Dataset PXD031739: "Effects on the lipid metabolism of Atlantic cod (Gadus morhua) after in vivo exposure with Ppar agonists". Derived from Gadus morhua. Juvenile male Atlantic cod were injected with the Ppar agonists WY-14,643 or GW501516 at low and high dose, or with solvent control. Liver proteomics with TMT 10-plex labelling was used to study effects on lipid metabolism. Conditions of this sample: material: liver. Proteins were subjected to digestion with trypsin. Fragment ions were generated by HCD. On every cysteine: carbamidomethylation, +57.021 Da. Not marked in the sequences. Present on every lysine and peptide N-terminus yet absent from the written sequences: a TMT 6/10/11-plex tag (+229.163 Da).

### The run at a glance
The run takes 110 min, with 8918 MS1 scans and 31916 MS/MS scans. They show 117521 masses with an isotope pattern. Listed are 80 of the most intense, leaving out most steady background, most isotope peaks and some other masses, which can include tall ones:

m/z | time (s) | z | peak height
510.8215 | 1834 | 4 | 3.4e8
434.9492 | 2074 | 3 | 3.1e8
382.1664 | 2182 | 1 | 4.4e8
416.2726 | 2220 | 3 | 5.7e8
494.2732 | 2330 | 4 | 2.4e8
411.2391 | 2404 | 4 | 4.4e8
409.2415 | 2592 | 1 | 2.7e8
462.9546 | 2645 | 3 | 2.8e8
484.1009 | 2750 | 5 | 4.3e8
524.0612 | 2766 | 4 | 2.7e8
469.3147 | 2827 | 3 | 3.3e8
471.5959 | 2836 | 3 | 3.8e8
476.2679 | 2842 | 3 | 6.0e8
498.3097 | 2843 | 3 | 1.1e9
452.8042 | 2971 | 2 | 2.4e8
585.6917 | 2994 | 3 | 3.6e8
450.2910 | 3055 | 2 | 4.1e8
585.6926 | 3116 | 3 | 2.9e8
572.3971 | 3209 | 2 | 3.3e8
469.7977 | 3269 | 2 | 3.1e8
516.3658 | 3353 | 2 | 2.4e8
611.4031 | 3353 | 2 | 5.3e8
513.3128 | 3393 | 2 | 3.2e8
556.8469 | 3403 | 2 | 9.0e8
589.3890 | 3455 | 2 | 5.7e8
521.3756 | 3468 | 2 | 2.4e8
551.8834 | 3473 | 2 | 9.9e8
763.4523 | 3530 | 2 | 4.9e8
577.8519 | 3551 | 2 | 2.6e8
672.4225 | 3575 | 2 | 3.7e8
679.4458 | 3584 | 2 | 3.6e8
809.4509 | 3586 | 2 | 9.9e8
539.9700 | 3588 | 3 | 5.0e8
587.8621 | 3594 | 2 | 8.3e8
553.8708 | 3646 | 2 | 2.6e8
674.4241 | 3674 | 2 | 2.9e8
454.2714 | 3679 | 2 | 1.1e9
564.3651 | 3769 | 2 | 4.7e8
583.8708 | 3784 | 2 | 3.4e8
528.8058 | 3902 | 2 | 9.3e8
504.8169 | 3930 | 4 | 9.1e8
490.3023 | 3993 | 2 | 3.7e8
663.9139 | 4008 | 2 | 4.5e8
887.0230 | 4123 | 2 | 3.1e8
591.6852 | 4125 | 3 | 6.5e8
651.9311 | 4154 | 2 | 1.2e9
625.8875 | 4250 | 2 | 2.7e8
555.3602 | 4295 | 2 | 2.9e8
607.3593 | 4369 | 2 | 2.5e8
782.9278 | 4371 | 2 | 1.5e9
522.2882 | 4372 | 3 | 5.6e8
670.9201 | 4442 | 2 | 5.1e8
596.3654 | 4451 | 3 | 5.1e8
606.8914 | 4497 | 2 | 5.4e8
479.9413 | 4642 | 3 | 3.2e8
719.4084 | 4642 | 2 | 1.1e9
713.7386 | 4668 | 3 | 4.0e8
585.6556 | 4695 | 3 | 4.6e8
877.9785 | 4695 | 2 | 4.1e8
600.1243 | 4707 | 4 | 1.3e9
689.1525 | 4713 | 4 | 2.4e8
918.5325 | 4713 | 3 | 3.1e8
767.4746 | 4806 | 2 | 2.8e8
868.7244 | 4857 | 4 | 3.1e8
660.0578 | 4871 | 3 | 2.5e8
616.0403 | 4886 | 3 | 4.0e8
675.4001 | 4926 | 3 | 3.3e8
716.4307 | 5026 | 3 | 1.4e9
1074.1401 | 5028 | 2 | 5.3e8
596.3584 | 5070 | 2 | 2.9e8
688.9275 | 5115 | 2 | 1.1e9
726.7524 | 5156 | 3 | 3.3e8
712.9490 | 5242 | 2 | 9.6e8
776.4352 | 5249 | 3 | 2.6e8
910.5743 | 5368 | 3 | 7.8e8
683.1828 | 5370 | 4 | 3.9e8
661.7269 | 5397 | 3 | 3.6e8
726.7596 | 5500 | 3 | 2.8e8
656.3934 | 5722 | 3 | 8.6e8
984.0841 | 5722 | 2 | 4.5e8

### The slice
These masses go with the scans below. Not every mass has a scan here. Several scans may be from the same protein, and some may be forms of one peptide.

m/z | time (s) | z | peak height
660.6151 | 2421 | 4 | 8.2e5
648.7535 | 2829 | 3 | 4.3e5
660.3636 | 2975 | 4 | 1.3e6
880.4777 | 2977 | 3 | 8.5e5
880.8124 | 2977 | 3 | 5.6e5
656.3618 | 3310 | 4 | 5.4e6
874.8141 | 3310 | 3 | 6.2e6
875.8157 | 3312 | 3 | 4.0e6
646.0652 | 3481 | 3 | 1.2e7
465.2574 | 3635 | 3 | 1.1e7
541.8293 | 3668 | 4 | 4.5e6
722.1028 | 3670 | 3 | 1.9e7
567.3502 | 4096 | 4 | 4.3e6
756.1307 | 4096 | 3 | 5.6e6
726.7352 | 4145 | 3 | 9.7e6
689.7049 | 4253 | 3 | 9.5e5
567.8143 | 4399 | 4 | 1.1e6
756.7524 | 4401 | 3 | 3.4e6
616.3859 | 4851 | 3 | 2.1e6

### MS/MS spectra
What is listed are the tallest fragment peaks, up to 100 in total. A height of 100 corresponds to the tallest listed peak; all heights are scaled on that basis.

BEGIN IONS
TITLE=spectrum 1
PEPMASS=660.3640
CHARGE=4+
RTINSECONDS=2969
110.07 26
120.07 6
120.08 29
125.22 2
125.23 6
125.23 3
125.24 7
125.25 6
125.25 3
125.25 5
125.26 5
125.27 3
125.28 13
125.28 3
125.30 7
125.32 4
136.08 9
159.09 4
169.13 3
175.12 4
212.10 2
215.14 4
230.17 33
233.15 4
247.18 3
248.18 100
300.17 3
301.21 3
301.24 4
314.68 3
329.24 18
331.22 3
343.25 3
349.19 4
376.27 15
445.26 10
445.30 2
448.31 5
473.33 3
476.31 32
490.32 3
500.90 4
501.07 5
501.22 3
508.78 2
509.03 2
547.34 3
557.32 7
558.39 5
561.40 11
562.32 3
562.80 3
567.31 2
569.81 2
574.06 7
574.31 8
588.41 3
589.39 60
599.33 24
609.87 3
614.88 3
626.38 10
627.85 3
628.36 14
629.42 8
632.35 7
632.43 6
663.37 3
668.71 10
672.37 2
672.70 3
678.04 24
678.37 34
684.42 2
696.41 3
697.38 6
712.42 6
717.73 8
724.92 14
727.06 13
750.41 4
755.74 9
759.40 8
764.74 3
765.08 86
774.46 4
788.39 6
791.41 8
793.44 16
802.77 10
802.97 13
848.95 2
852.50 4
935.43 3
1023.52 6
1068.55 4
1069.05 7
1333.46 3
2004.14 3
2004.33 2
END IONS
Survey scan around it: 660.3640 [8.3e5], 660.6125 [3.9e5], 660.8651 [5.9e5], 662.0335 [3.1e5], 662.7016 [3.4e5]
Peak labels:
imm Y 136.08
whole tag 230.17
a_1 301.24
b_1 329.24
y_1 376.27
b_3 557.32
y_9 2+ 614.88
b_4 628.36
y_4 629.42
y_10 2+ 696.41
y_11 2+ 724.92
y_12 2+ 774.46
b_5 788.39
y_13 2+ 802.97
y_14 2+ 852.50
b_6 935.43
Putative peptide: VNNACM[+15.9949]VGVGYTQTLRPGVK
ID confidence: strong

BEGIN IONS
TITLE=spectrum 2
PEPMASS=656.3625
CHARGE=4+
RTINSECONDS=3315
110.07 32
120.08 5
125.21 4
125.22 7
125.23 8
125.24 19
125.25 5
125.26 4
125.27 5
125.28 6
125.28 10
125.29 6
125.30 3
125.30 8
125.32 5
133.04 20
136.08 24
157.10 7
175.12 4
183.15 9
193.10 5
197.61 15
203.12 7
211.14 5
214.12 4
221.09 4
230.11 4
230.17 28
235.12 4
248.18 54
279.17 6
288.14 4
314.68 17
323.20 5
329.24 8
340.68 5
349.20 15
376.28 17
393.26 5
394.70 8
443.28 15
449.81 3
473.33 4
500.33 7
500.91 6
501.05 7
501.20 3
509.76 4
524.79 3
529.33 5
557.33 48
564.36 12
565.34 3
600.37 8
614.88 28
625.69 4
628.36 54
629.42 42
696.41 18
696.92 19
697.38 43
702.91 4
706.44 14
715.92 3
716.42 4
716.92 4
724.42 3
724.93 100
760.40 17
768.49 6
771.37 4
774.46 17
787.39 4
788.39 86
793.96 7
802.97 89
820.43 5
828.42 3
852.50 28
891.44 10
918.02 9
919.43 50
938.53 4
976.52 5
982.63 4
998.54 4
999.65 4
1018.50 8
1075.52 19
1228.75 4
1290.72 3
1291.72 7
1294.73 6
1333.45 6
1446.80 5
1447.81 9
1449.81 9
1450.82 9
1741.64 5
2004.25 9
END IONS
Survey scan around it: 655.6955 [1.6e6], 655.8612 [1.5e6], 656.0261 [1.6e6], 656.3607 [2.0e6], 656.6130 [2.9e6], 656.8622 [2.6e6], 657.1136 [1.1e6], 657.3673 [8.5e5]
Compared with scan 1, this peptide measures about 16.01 Da lighter. Shared peaks include that scan's y_1, y_4, y_9 2+, y_10 2+, y_11 2+, y_12 2+, y_13 2+ and y_14 2+. Moved by the same mass: that scan's b_6 to 919.43.
Peak labels:
imm C(cam) 133.04
imm Y 136.08
int(VG) 157.10
int(GY-CO) 193.10
int(GVG) 214.12
int(GY) 221.09
int(TQ) 230.11
whole tag 230.17
int(MVG) 288.14
b_1 329.24
y_1 376.28
y_5 2+ 393.26
b_2 443.28
y_6 2+ 449.81
y_7 2+ 500.33
a_3 529.33
b_3 557.33
y_8 2+ 564.36
a_4 600.37
y_9 2+ 614.88
b_4 628.36
y_4 629.42
y_10 2+ 696.41
y_10 2+ 13C 696.92
y_11-H2O 2+ 715.92
y_11-H2O 2+ 13C 716.42
y_11 2+ 724.93
a_5 760.40
y_5-NH3 768.49
b_5-NH3 771.37
y_12 2+ 774.46
b_5 788.39
y_13-H2O 2+ 793.96
y_13 2+ 802.97
y_14 2+ 852.50
a_6 891.44
y_15 2+ 918.02
b_6 919.43
y_7-NH3 982.63
y_7 999.65
b_7 1018.50
b_8 1075.52
y_9 1228.75
Putative peptide: VNNACMVGVGYTQTLRPGVK
ID confidence: very strong

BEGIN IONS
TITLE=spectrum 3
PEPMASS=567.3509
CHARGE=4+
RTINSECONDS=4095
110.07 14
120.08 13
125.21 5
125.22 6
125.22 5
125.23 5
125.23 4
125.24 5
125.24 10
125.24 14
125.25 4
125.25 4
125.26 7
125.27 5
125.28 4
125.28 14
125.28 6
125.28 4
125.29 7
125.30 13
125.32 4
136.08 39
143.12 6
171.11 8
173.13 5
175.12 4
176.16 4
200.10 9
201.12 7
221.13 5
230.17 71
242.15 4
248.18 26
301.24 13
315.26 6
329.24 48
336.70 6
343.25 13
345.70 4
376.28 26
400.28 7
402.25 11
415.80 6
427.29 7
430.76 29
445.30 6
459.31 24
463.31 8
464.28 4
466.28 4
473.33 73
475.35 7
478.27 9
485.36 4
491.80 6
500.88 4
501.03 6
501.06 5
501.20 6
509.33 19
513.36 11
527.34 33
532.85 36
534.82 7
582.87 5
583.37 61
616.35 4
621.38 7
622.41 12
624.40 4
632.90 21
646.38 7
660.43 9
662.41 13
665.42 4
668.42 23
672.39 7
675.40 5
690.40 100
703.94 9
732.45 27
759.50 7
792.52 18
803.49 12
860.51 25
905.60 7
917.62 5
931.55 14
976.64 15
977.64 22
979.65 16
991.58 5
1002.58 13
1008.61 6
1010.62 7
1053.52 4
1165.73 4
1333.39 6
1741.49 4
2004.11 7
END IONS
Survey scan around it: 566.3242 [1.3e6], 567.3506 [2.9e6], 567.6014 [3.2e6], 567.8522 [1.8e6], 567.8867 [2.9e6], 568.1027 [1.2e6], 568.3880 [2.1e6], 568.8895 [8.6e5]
Peak labels:
imm F 120.08
imm Y 136.08
int(IG-CO) 143.12
int(IG) 171.11
int(VT-CO) 173.13
int(GAA) 200.10
int(VT) 201.12
whole tag 230.17
int(IGA) 242.15
a_1 301.24
b_1 329.24
y_1 376.28
y_3 2+ 415.80
int(SK-H2O) 427.29
int(SK) 445.30
y_4 2+ 459.31
y_2 473.33
b_3-H2O 509.33
b_3 527.34
y_5 2+ 532.85
y_6 2+ 583.37
y_7 2+ 632.90
a_4 662.41
y_8 2+ 668.42
b_4-H2O 672.39
b_4 690.40
y_9 2+ 703.94
y_10 2+ 732.45
b_5 803.49
b_6 860.51
y_4 917.62
b_7 931.55
b_8 1002.58
y_6 1165.73
Putative peptide: VPTYIGAAVTFSKPK
ID confidence: very strong

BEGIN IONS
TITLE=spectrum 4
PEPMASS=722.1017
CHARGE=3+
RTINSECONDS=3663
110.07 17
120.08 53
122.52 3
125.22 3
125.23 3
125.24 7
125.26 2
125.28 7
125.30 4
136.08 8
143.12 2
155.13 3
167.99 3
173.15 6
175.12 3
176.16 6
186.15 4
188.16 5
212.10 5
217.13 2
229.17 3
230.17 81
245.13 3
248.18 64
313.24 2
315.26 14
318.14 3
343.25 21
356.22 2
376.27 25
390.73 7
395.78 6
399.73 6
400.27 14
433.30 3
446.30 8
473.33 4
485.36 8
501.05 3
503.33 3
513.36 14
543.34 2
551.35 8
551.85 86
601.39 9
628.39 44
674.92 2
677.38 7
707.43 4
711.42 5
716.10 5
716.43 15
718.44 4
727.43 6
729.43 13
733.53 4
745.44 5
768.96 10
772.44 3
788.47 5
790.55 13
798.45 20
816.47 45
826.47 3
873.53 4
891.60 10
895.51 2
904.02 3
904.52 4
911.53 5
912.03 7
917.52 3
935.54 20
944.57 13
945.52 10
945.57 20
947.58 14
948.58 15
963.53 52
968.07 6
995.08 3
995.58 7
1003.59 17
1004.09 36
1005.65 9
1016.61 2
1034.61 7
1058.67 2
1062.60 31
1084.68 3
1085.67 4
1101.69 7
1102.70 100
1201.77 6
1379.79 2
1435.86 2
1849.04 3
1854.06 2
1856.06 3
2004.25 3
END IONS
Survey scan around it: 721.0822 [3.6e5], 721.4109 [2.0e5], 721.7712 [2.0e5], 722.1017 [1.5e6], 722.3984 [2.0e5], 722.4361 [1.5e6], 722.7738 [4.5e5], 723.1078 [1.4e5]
Peak labels:
imm F 120.08
int(PN) 212.10
whole tag 230.17
a_1 315.26
b_1 343.25
y_1 376.27
y_3 2+ 395.78
b_2 400.27
y_4 2+ 446.30
a_3 485.36
y_5 2+ 503.33
b_3 513.36
y_6-NH3 2+ 543.34
y_6 2+ 551.85
y_7 2+ 601.39
b_4 628.39
y_8 2+ 674.92
b_5-H2O 711.42
precursor-H2O 3+ 716.10
precursor-NH3 3+ 716.43
y_9 2+ 718.44
int(PNTGK) 727.43
b_5 729.43
y_2 733.53
y_10 2+ 768.96
a_6 788.47
y_3 790.55
b_6-H2O 798.45
b_6 816.47
y_11 2+ 826.47
y_4 891.60
y_13 2+ 911.53
y_13 2+ 13C 912.03
a_7 935.54
b_7-H2O 945.52
b_7 963.53
y_5 1005.65
a_8 1034.61
b_8 1062.60
y_6-H2O 1084.68
y_6-NH3 1085.67
y_6 1102.70
y_7 1201.77
y_9 1435.86
Putative peptide: LGLDTSFVPNTGKK
ID confidence: very strong

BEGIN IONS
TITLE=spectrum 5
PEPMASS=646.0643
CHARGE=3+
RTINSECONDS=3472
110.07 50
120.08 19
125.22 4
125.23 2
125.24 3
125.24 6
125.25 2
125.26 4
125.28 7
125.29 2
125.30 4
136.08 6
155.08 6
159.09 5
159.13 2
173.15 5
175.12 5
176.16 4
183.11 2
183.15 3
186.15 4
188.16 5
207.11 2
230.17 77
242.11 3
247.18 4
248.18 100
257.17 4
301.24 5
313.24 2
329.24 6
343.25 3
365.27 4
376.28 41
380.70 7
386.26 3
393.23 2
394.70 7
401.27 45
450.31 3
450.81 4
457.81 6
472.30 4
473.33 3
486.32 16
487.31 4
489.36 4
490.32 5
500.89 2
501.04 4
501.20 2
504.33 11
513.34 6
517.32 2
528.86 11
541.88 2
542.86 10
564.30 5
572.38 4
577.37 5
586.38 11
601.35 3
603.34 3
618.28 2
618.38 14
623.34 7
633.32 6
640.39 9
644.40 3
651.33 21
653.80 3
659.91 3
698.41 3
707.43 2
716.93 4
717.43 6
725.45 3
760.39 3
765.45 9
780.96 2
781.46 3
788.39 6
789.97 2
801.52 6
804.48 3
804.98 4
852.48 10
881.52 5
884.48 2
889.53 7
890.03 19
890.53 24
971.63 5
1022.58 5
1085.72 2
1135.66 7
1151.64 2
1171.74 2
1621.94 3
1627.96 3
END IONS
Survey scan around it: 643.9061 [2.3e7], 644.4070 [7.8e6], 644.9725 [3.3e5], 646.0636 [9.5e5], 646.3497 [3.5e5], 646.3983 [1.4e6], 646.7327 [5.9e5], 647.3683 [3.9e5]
Peak labels:
imm F 120.08
whole tag 230.17
a_1 301.24
b_1 329.24
y_1 376.28
b_3 2+ 401.27
b_4 2+ 457.81
b_5 2+ 486.32
y_2-NH3 487.31
y_2 504.33
b_6 2+ 542.86
b_7-H2O 2+ 577.37
b_7 2+ 586.38
y_3-NH3 601.35
y_3 618.38
precursor-NH3 3+ 640.39
b_8 2+ 659.91
b_9 2+ 716.93
b_9 2+ 13C 717.43
y_4 765.45
b_10 2+ 780.96
b_10 2+ 13C 781.46
b_3 801.52
y_10 2+ 804.48
y_10 2+ 13C 804.98
y_5 852.48
b_5 971.63
y_7 1022.58
y_8 1135.66
b_7 1171.74
Putative peptide: VKDLGLSFNQK
ID confidence: very strong

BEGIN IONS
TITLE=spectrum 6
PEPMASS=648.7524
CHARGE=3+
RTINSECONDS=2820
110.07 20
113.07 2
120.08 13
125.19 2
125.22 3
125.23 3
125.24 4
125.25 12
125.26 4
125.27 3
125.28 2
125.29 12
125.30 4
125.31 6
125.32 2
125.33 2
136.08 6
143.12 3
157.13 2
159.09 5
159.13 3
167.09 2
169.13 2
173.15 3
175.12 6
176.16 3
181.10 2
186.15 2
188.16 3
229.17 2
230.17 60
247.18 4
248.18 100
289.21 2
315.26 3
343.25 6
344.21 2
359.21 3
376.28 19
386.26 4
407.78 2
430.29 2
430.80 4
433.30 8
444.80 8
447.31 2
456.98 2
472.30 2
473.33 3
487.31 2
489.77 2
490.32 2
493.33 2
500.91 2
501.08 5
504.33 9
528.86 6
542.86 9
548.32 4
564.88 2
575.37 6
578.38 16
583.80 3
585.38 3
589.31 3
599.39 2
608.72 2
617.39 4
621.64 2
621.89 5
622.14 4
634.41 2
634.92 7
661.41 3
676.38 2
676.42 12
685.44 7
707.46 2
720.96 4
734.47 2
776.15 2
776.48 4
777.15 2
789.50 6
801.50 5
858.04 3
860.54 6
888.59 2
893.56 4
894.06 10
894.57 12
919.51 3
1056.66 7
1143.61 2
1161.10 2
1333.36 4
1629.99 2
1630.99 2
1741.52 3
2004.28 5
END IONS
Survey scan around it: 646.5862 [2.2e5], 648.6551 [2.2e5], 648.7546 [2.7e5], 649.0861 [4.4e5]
Peak labels:
whole tag 230.17
a_1 315.26
b_1 343.25
y_1 376.28
b_2 430.29
y_2 433.30
b_4 2+ 444.80
y_3-NH3 487.31
b_5 2+ 493.33
y_3 504.33
b_6 2+ 542.86
y_4 575.37
b_7 2+ 578.38
b_8 2+ 634.92
y_5 676.42
b_9 2+ 685.44
y_10 2+ 707.46
b_10 2+ 720.96
b_12-NH3 2+ 776.48
y_6 789.50
y_12 2+ 801.50
y_7 860.54
b_4 888.59
y_9 1056.66
Putative peptide: ISTKPVAITAAGK
ID confidence: very strong

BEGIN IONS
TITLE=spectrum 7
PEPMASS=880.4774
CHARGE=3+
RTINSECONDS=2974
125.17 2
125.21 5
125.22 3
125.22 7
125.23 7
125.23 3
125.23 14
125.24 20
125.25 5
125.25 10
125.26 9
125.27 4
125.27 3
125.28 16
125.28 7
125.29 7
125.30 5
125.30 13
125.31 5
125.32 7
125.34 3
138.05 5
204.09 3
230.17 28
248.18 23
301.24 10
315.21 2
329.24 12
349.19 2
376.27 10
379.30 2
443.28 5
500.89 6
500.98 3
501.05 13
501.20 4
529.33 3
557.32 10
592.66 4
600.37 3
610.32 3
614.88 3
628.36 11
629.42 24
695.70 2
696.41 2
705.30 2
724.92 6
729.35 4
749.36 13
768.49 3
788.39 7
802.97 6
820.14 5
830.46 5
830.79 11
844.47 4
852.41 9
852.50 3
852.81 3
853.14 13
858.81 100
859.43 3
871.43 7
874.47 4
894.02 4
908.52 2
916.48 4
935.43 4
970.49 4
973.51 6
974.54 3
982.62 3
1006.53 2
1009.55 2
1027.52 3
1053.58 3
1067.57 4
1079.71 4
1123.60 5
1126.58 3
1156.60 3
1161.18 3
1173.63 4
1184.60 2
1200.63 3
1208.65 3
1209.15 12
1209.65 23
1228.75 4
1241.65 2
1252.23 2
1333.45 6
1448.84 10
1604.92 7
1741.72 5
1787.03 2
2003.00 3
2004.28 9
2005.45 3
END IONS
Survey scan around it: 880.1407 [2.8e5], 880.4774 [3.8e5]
Peak labels:
whole tag 230.17
a_1 301.24
y_4 2+ 315.21
b_1 329.24
y_1 376.27
b_2 443.28
a_3 529.33
b_3 557.32
a_4 600.37
y_9 2+ 614.88
b_4 628.36
y_4 629.42
y_10 2+ 696.41
y_11 2+ 724.92
y_5-NH3 768.49
b_5 788.39
y_13 2+ 802.97
y_14 2+ 852.50
precursor-CH4SO 3+ 858.81
b_6-CH4SO 871.43
precursor-NH3 3+ 874.47
b_6 935.43
b_7-CH4SO 970.49
y_7-NH3 982.62
b_8-CH4SO 1027.52
b_9-CH4SO 1126.58
y_9 1228.75
y_11 1448.84
y_13 1604.92
y_15-CH4SO 1787.03
Putative peptide: VNNACM[+15.9949]VGVGYTQTLRPGVK via the M+1 peak
ID confidence: very strong

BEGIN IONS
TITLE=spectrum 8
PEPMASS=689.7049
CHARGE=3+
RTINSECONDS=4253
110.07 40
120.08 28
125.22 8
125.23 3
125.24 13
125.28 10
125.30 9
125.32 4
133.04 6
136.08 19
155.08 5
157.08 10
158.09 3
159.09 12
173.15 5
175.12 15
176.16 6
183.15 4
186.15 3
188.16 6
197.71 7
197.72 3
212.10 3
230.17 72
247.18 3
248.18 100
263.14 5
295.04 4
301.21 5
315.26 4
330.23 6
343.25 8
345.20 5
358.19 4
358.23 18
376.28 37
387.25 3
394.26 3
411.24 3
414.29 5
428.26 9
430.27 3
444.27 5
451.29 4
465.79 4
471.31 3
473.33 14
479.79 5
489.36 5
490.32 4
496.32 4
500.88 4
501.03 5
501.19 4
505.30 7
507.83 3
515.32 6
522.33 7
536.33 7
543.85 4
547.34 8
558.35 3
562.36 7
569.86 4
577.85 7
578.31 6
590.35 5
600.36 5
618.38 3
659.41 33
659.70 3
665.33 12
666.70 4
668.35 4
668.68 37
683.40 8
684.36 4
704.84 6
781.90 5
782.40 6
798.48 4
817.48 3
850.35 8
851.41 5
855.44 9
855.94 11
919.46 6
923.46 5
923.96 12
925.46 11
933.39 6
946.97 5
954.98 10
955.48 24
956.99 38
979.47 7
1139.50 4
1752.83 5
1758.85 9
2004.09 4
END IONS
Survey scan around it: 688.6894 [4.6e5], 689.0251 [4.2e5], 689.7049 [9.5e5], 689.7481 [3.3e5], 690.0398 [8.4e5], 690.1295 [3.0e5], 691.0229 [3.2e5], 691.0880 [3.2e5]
Peak labels:
imm F 120.08
imm C(cam) 133.04
imm W 159.09
whole tag 230.17
a_1 330.23
b_1 358.23
y_1 376.28
b_2 505.30
y_2 562.36
y_3 659.41
b_3 665.33
b_8 2+ 704.84
y_9 2+ 781.90
y_9 2+ 13C 782.40
y_4-NH3 798.48
b_4 851.41
y_10 2+ 855.44
y_10 2+ 13C 855.94
b_5 979.47
b_6 1139.50
Putative peptide: QFCWQCLRPWK
ID confidence: strong

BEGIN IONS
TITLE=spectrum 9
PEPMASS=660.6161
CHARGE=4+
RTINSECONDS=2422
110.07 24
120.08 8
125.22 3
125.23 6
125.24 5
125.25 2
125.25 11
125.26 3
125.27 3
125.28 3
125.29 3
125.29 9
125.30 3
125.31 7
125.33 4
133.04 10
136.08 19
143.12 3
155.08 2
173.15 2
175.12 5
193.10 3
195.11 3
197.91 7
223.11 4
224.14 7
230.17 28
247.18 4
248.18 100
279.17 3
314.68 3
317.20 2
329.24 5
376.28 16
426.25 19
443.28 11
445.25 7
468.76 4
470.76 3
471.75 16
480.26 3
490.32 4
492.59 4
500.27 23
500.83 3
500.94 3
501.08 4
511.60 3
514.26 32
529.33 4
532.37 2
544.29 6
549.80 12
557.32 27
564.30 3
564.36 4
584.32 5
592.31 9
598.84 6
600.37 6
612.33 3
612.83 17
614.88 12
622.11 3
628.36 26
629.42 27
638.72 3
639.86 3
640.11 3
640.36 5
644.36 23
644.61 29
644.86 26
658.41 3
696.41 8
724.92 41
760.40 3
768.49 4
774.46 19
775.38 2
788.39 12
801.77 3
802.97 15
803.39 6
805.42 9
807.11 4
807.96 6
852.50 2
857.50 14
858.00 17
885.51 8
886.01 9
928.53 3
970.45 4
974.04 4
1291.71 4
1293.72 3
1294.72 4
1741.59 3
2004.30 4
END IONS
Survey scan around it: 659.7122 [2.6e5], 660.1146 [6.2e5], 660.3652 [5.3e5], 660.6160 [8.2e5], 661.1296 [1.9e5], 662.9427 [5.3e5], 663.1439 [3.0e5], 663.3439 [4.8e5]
Peak labels:
imm C(cam) 133.04
imm Y 136.08
whole tag 230.17
b_1 329.24
y_1 376.28
b_2 443.28
a_3 529.33
y_3 532.37
b_3 557.32
y_8 2+ 564.36
a_4 600.37
y_9 2+ 614.88
b_4 628.36
y_4 629.42
precursor-CH4SO 4+ 644.36
precursor-CH4SO 4+ 13C 644.61
precursor-CH4SO 4+ 13C2 644.86
y_10 2+ 696.41
y_11 2+ 724.92
a_5 760.40
y_5-NH3 768.49
y_12 2+ 774.46
b_5 788.39
y_13 2+ 802.97
y_14 2+ 852.50
Putative peptide: VNNACM[+15.9949]VGVGYTQTLRPGVK via the M+1 peak
ID confidence: strong

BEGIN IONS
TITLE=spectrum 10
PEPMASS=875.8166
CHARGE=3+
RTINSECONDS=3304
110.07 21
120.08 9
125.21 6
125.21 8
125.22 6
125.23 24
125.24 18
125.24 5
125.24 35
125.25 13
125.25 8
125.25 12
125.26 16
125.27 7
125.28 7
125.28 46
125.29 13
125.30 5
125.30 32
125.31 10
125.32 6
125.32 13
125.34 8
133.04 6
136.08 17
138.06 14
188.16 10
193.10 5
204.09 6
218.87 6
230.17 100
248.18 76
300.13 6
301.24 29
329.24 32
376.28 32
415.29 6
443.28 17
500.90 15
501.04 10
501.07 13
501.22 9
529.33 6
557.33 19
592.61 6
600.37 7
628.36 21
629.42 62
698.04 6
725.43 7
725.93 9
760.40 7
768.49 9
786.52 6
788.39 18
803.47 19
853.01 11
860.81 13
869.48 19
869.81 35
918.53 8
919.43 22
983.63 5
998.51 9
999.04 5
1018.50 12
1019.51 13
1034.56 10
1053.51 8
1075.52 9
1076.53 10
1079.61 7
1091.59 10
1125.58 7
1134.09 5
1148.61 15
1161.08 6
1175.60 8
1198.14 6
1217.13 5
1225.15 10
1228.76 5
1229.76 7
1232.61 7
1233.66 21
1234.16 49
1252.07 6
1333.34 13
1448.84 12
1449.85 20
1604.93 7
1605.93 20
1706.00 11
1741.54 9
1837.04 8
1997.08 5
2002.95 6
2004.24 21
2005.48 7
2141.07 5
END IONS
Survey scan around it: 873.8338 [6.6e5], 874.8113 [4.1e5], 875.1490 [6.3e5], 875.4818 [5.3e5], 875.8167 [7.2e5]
Peak labels:
imm C(cam) 133.04
imm Y 136.08
whole tag 230.17
int(NNA) 300.13
a_1 301.24
b_1 329.24
y_1 376.28
a_2 415.29
b_2 443.28
a_3 529.33
b_3 557.33
a_4 600.37
b_4 628.36
y_4 629.42
a_5 760.40
y_5-NH3 768.49
b_5 788.39
b_6 919.43
b_7 1018.50
b_7 13C 1019.51
b_8 1075.52
b_8 13C 1076.53
y_9 1228.76
y_9 13C 1229.76
y_11 1448.84
y_11 13C 1449.85
y_13 1604.93
y_13 13C 1605.93
Putative peptide: VNNACMVGVGYTQTLRPGVK via the M+3 peak
ID confidence: very strong

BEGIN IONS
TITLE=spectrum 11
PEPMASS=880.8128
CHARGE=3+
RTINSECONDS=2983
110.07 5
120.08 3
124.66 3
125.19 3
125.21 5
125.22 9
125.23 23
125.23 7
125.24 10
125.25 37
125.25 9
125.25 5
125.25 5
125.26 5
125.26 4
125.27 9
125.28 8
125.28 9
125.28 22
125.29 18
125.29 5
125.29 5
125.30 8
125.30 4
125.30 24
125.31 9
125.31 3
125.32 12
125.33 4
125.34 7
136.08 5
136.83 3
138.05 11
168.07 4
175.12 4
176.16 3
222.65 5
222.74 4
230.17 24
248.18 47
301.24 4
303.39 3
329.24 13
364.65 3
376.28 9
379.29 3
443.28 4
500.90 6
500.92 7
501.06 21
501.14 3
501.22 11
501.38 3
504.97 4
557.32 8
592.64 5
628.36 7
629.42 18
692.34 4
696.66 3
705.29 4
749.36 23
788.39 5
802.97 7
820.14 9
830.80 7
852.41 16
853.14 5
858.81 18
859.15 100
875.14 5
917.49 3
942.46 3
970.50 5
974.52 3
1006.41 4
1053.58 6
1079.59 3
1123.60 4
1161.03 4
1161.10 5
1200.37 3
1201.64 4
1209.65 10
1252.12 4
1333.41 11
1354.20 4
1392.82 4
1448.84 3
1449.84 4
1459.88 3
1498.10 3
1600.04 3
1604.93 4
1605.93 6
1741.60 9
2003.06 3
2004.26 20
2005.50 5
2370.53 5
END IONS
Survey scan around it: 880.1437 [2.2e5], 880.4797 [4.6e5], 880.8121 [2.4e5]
Peak labels:
imm Y 136.08
whole tag 230.17
a_1 301.24
b_1 329.24
y_1 376.28
b_2 443.28
b_3 557.32
b_4 628.36
y_4 629.42
b_5 788.39
y_13 2+ 802.97
precursor-CH4SO 3+ 858.81
precursor-CH4SO 3+ 13C 859.15
b_7-CH4SO 970.50
y_11 1448.84
y_11 13C 1449.84
y_13 1604.93
y_13 13C 1605.93
Putative peptide: VNNACM[+15.9949]VGVGYTQTLRPGVK via the M+2 peak
ID confidence: strong

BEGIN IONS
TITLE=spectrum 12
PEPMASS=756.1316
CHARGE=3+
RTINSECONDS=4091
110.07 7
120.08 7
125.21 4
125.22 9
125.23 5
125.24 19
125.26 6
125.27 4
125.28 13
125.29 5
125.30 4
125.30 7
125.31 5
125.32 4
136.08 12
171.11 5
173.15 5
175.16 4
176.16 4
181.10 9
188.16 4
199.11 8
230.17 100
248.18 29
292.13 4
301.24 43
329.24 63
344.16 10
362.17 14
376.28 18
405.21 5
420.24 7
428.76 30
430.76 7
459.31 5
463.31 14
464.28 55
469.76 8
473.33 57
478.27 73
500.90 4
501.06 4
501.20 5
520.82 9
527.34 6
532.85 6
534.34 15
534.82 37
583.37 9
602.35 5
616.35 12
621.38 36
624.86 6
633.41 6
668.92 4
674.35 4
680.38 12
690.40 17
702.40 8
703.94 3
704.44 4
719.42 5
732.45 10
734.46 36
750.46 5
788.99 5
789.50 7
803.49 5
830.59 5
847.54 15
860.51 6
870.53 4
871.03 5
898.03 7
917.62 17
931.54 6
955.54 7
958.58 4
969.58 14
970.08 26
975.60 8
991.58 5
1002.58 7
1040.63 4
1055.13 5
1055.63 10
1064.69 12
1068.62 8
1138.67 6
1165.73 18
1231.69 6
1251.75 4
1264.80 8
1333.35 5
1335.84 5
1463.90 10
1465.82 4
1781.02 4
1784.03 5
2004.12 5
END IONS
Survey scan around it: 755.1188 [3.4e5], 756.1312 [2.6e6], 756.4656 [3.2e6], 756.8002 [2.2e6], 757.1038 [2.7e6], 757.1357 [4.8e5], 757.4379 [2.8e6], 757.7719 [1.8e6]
The same neutral mass as scan 3, at another charge and at about the same time. Recurring here: that scan's y_2, y_4, y_4 2+, y_5 2+, y_6, y_6 2+, y_9 2+ and y_10 2+.
Peak labels:
imm F 120.08
imm Y 136.08
whole tag 230.17
a_1 301.24
b_1 329.24
int(PTY-H2O) 344.16
int(PTY) 362.17
y_1 376.28
int(YIGA) 405.21
y_4 2+ 459.31
y_2 473.33
b_3 527.34
y_5 2+ 532.85
y_6 2+ 583.37
b_4 690.40
y_9 2+ 703.94
y_9 2+ 13C 704.44
y_10 2+ 732.45
precursor-NH3 3+ 750.46
y_11 2+ 788.99
y_11 2+ 13C 789.50
b_5 803.49
y_3 830.59
b_6 860.51
y_12 2+ 870.53
y_12 2+ 13C 871.03
y_4 917.62
b_7 931.54
y_14 2+ 969.58
y_14 2+ 13C 970.08
b_8 1002.58
y_5 1064.69
y_6 1165.73
y_7 1264.80
y_8 1335.84
y_10 1463.90
Putative peptide: VPTYIGAAVTFSKPK
ID confidence: very strong

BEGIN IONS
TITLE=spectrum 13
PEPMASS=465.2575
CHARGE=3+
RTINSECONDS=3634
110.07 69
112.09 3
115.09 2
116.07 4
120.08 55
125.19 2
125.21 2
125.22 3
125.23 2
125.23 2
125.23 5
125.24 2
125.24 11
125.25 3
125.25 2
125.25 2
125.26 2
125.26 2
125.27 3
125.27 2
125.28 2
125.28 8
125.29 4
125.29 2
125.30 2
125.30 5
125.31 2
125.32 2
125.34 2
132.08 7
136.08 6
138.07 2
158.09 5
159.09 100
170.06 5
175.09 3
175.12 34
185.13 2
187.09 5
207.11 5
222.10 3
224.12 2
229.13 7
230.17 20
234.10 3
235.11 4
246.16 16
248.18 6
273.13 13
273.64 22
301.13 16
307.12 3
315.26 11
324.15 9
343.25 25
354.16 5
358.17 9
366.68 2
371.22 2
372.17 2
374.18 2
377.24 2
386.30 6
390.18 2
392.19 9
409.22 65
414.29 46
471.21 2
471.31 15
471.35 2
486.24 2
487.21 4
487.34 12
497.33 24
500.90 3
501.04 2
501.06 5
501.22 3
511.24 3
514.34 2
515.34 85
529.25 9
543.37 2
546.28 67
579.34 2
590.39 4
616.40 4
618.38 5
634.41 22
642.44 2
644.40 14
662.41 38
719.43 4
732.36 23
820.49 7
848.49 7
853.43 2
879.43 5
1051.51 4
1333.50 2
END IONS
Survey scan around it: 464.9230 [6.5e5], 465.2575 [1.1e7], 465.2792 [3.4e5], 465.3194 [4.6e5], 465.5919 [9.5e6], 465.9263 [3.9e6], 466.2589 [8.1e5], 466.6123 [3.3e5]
Peak labels:
imm H 110.07
imm R-NH3 112.09
imm F 120.08
imm Y 136.08
y_1-NH3 158.09
imm W 159.09
y_1 175.12
int(YA-CO) 207.11
y_2-NH3 229.13
whole tag 230.17
int(YA) 235.11
y_2 246.16
int(HY-CO) 273.13
y_4 2+ 273.64
int(HY) 301.13
a_1 315.26
int(WH) 324.15
b_1 343.25
y_5-NH3 2+ 358.17
y_5 2+ 366.68
int(HYA) 372.17
a_2 386.30
y_3-NH3 392.19
y_3 409.22
b_2 414.29
int(FWH) 471.21
int(WHY) 487.21
a_3 487.34
b_3-H2O 497.33
b_3 515.34
y_4-NH3 529.25
y_4 546.28
a_4 634.41
b_4-H2O 644.40
b_4 662.41
y_5 732.36
a_5 820.49
b_5 848.49
y_6 879.43
y_8 1051.51
Putative peptide: LATFWHYAR
ID confidence: very strong

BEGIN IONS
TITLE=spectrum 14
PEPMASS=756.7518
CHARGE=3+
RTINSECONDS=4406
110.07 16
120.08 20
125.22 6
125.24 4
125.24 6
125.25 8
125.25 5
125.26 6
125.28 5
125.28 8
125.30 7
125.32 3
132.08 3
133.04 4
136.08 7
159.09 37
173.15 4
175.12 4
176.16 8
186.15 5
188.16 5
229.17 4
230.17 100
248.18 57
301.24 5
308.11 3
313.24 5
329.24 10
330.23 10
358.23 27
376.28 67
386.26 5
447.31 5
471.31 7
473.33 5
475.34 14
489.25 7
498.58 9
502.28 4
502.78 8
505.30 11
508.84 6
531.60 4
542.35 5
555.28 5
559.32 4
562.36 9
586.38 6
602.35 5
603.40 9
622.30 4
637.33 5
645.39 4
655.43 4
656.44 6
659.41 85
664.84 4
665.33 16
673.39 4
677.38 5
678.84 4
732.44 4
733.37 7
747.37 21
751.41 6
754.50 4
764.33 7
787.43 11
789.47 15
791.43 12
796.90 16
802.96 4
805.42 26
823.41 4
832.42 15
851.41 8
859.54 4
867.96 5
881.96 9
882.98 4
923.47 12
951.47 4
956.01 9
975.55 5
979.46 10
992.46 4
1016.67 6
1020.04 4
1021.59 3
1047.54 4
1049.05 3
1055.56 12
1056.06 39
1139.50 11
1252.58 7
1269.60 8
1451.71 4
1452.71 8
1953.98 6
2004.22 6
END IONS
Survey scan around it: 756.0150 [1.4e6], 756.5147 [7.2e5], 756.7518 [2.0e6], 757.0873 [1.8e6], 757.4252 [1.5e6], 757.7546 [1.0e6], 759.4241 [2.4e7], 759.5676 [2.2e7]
Peak labels:
imm F 120.08
imm C(cam) 133.04
imm W 159.09
whole tag 230.17
a_1 330.23
b_1 358.23
y_1 376.28
b_2 505.30
y_4 2+ 508.84
y_2 562.36
a_3 637.33
y_6 2+ 645.39
y_3 659.41
b_3 665.33
b_8-NH3 2+ 796.90
b_8 2+ 805.42
a_4 823.41
b_4 851.41
a_5 951.47
y_10 2+ 956.01
b_5 979.46
y_4 1016.67
b_6 1139.50
b_7 1252.58
Putative peptide: QFCWQCLKPWK
ID confidence: very strong

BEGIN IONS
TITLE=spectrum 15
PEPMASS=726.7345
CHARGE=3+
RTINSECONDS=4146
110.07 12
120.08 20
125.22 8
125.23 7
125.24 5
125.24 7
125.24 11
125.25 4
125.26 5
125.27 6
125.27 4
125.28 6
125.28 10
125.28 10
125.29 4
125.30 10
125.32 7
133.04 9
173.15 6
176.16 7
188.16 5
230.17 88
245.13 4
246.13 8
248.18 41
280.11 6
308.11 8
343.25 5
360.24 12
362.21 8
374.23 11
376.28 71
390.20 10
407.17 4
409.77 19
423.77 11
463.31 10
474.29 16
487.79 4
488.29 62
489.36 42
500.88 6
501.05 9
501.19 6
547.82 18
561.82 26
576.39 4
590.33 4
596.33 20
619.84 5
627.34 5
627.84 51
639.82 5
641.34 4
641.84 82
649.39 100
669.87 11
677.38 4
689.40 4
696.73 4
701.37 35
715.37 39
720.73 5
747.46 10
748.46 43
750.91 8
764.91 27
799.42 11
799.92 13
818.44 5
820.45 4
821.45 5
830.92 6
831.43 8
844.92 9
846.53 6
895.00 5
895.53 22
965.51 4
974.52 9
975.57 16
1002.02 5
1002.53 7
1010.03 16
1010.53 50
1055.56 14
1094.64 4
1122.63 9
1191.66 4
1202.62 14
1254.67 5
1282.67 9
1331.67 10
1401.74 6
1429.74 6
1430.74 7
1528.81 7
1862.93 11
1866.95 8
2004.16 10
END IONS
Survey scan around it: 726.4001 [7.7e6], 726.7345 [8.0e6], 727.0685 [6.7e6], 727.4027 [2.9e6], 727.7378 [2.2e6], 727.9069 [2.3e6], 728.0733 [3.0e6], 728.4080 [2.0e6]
Peak labels:
imm F 120.08
imm C(cam) 133.04
whole tag 230.17
int(FC-CO) 280.11
int(FC) 308.11
a_1 362.21
b_2 2+ 374.23
y_1 376.28
b_1 390.20
int(CFV) 407.17
b_3 2+ 423.77
b_4 2+ 488.29
y_2 489.36
b_5 2+ 561.82
b_6 2+ 641.84
y_3 649.39
b_7 2+ 715.37
precursor-NH3 3+ 720.73
b_2 747.46
y_4 748.46
b_8 2+ 764.91
b_9 2+ 844.92
b_3 846.53
y_5 895.53
b_4 975.57
y_6 1055.56
a_5 1094.64
b_5 1122.63
y_7 1202.62
a_6 1254.67
b_6 1282.67
y_8 1331.67
a_7 1401.74
b_7 1429.74
y_9 1430.74
b_8 1528.81
Putative peptide: CKVEFCFVCLK via the M+1 peak
ID confidence: very strong

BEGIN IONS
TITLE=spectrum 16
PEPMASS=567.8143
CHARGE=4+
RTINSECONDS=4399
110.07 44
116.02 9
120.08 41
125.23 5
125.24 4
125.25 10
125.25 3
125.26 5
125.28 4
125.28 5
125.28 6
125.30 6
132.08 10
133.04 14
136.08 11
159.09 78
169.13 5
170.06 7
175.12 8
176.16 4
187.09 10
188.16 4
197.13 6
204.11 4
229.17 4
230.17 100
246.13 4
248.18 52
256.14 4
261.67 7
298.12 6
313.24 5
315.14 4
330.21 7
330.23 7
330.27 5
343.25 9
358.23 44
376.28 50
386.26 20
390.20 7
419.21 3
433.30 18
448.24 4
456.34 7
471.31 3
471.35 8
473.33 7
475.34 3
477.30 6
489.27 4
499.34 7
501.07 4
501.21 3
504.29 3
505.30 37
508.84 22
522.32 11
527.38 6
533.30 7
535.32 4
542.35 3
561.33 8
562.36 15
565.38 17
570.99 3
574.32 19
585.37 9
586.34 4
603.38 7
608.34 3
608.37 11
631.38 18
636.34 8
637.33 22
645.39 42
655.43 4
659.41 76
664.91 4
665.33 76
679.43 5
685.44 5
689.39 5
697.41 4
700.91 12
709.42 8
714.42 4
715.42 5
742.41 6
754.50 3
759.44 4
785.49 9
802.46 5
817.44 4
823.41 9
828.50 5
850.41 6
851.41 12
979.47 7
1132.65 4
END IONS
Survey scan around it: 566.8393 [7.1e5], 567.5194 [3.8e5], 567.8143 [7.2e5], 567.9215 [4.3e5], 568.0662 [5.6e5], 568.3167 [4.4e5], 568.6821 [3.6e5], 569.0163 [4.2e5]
The same neutral mass as scan 14, in a different charge state and at about the same time. Shared peaks include that scan's b_3, b_4, b_5, y_1, y_2, y_3, y_4 2+ and y_6 2+.
Peak labels:
imm F 120.08
imm C(cam) 133.04
imm W 159.09
whole tag 230.17
int(WQ) 315.14
y_3 2+ 330.21
a_1 330.23
b_1 358.23
y_1 376.28
int(LK) 471.35
a_2 477.30
b_2 505.30
y_4 2+ 508.84
y_8 3+ 535.32
y_2 562.36
y_5 2+ 565.38
int(CLK) 631.38
a_3 637.33
y_6 2+ 645.39
y_3 659.41
b_3 665.33
y_7-NH3 2+ 700.91
y_7 2+ 709.42
int(QCLK) 759.44
y_8 2+ 802.46
a_4 823.41
b_4 851.41
b_5 979.47
Putative peptide: QFCWQCLKPWK
ID confidence: very strong

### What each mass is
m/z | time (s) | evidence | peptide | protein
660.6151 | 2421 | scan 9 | VNNACM[+15.9949]VGVGYTQTLRPGVK via the M+1 peak | vdac3
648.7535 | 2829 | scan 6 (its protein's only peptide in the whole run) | ISTKPVAITAAGK | luzp1 (rests on one peptide)
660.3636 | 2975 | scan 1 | VNNACM[+15.9949]VGVGYTQTLRPGVK | vdac3
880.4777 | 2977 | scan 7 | VNNACM[+15.9949]VGVGYTQTLRPGVK via the M+1 peak | vdac3
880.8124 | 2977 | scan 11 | VNNACM[+15.9949]VGVGYTQTLRPGVK via the M+2 peak | vdac3
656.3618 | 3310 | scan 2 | VNNACMVGVGYTQTLRPGVK | vdac3
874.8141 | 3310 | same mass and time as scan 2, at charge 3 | VNNACMVGVGYTQTLRPGVK | vdac3
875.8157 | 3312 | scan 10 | VNNACMVGVGYTQTLRPGVK via the M+3 peak | vdac3
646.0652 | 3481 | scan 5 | VKDLGLSFNQK | vdac3
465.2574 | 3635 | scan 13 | LATFWHYAR | atp5l
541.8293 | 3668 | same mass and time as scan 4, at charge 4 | LGLDTSFVPNTGKK | vdac3
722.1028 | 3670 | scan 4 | LGLDTSFVPNTGKK | vdac3
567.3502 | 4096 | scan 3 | VPTYIGAAVTFSKPK | atp5l
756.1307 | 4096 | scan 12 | VPTYIGAAVTFSKPK | atp5l
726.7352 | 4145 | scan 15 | CKVEFCFVCLK via the M+1 peak | Probable E3 ubiquitin-protein ligase ARI7 (A0A8C5BIK4)
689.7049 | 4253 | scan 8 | QFCWQCLRPWK | a variant or close relative of Probable E3 ubiquitin-protein ligase ARI7 (A0A8C5BIK4)
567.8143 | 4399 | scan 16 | QFCWQCLKPWK | Probable E3 ubiquitin-protein ligase ARI7 (A0A8C5BIK4)
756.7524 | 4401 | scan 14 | QFCWQCLKPWK | Probable E3 ubiquitin-protein ligase ARI7 (A0A8C5BIK4)
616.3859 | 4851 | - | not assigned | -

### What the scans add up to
- Scans 1, 2, 4, 5, 7, 9, 10 and 11: 3 peptides of Non-selective voltage-gated ion channel VDAC3 (vdac3, A0A8C5BF59). These scans cover residues 79-89, 112-125 and 252-271 of its 298 residues.
- Scans 3, 12 and 13: 2 peptides of ATP synthase subunit g (atp5l, A0A8C4ZPT6). These scans cover residues 12-35 of its 103 residues.
- Scans 8, 14, 15 and 16: 3 peptides of Probable E3 ubiquitin-protein ligase ARI7 (LOC115538271, A0A8C5BIK4) or of its close relatives.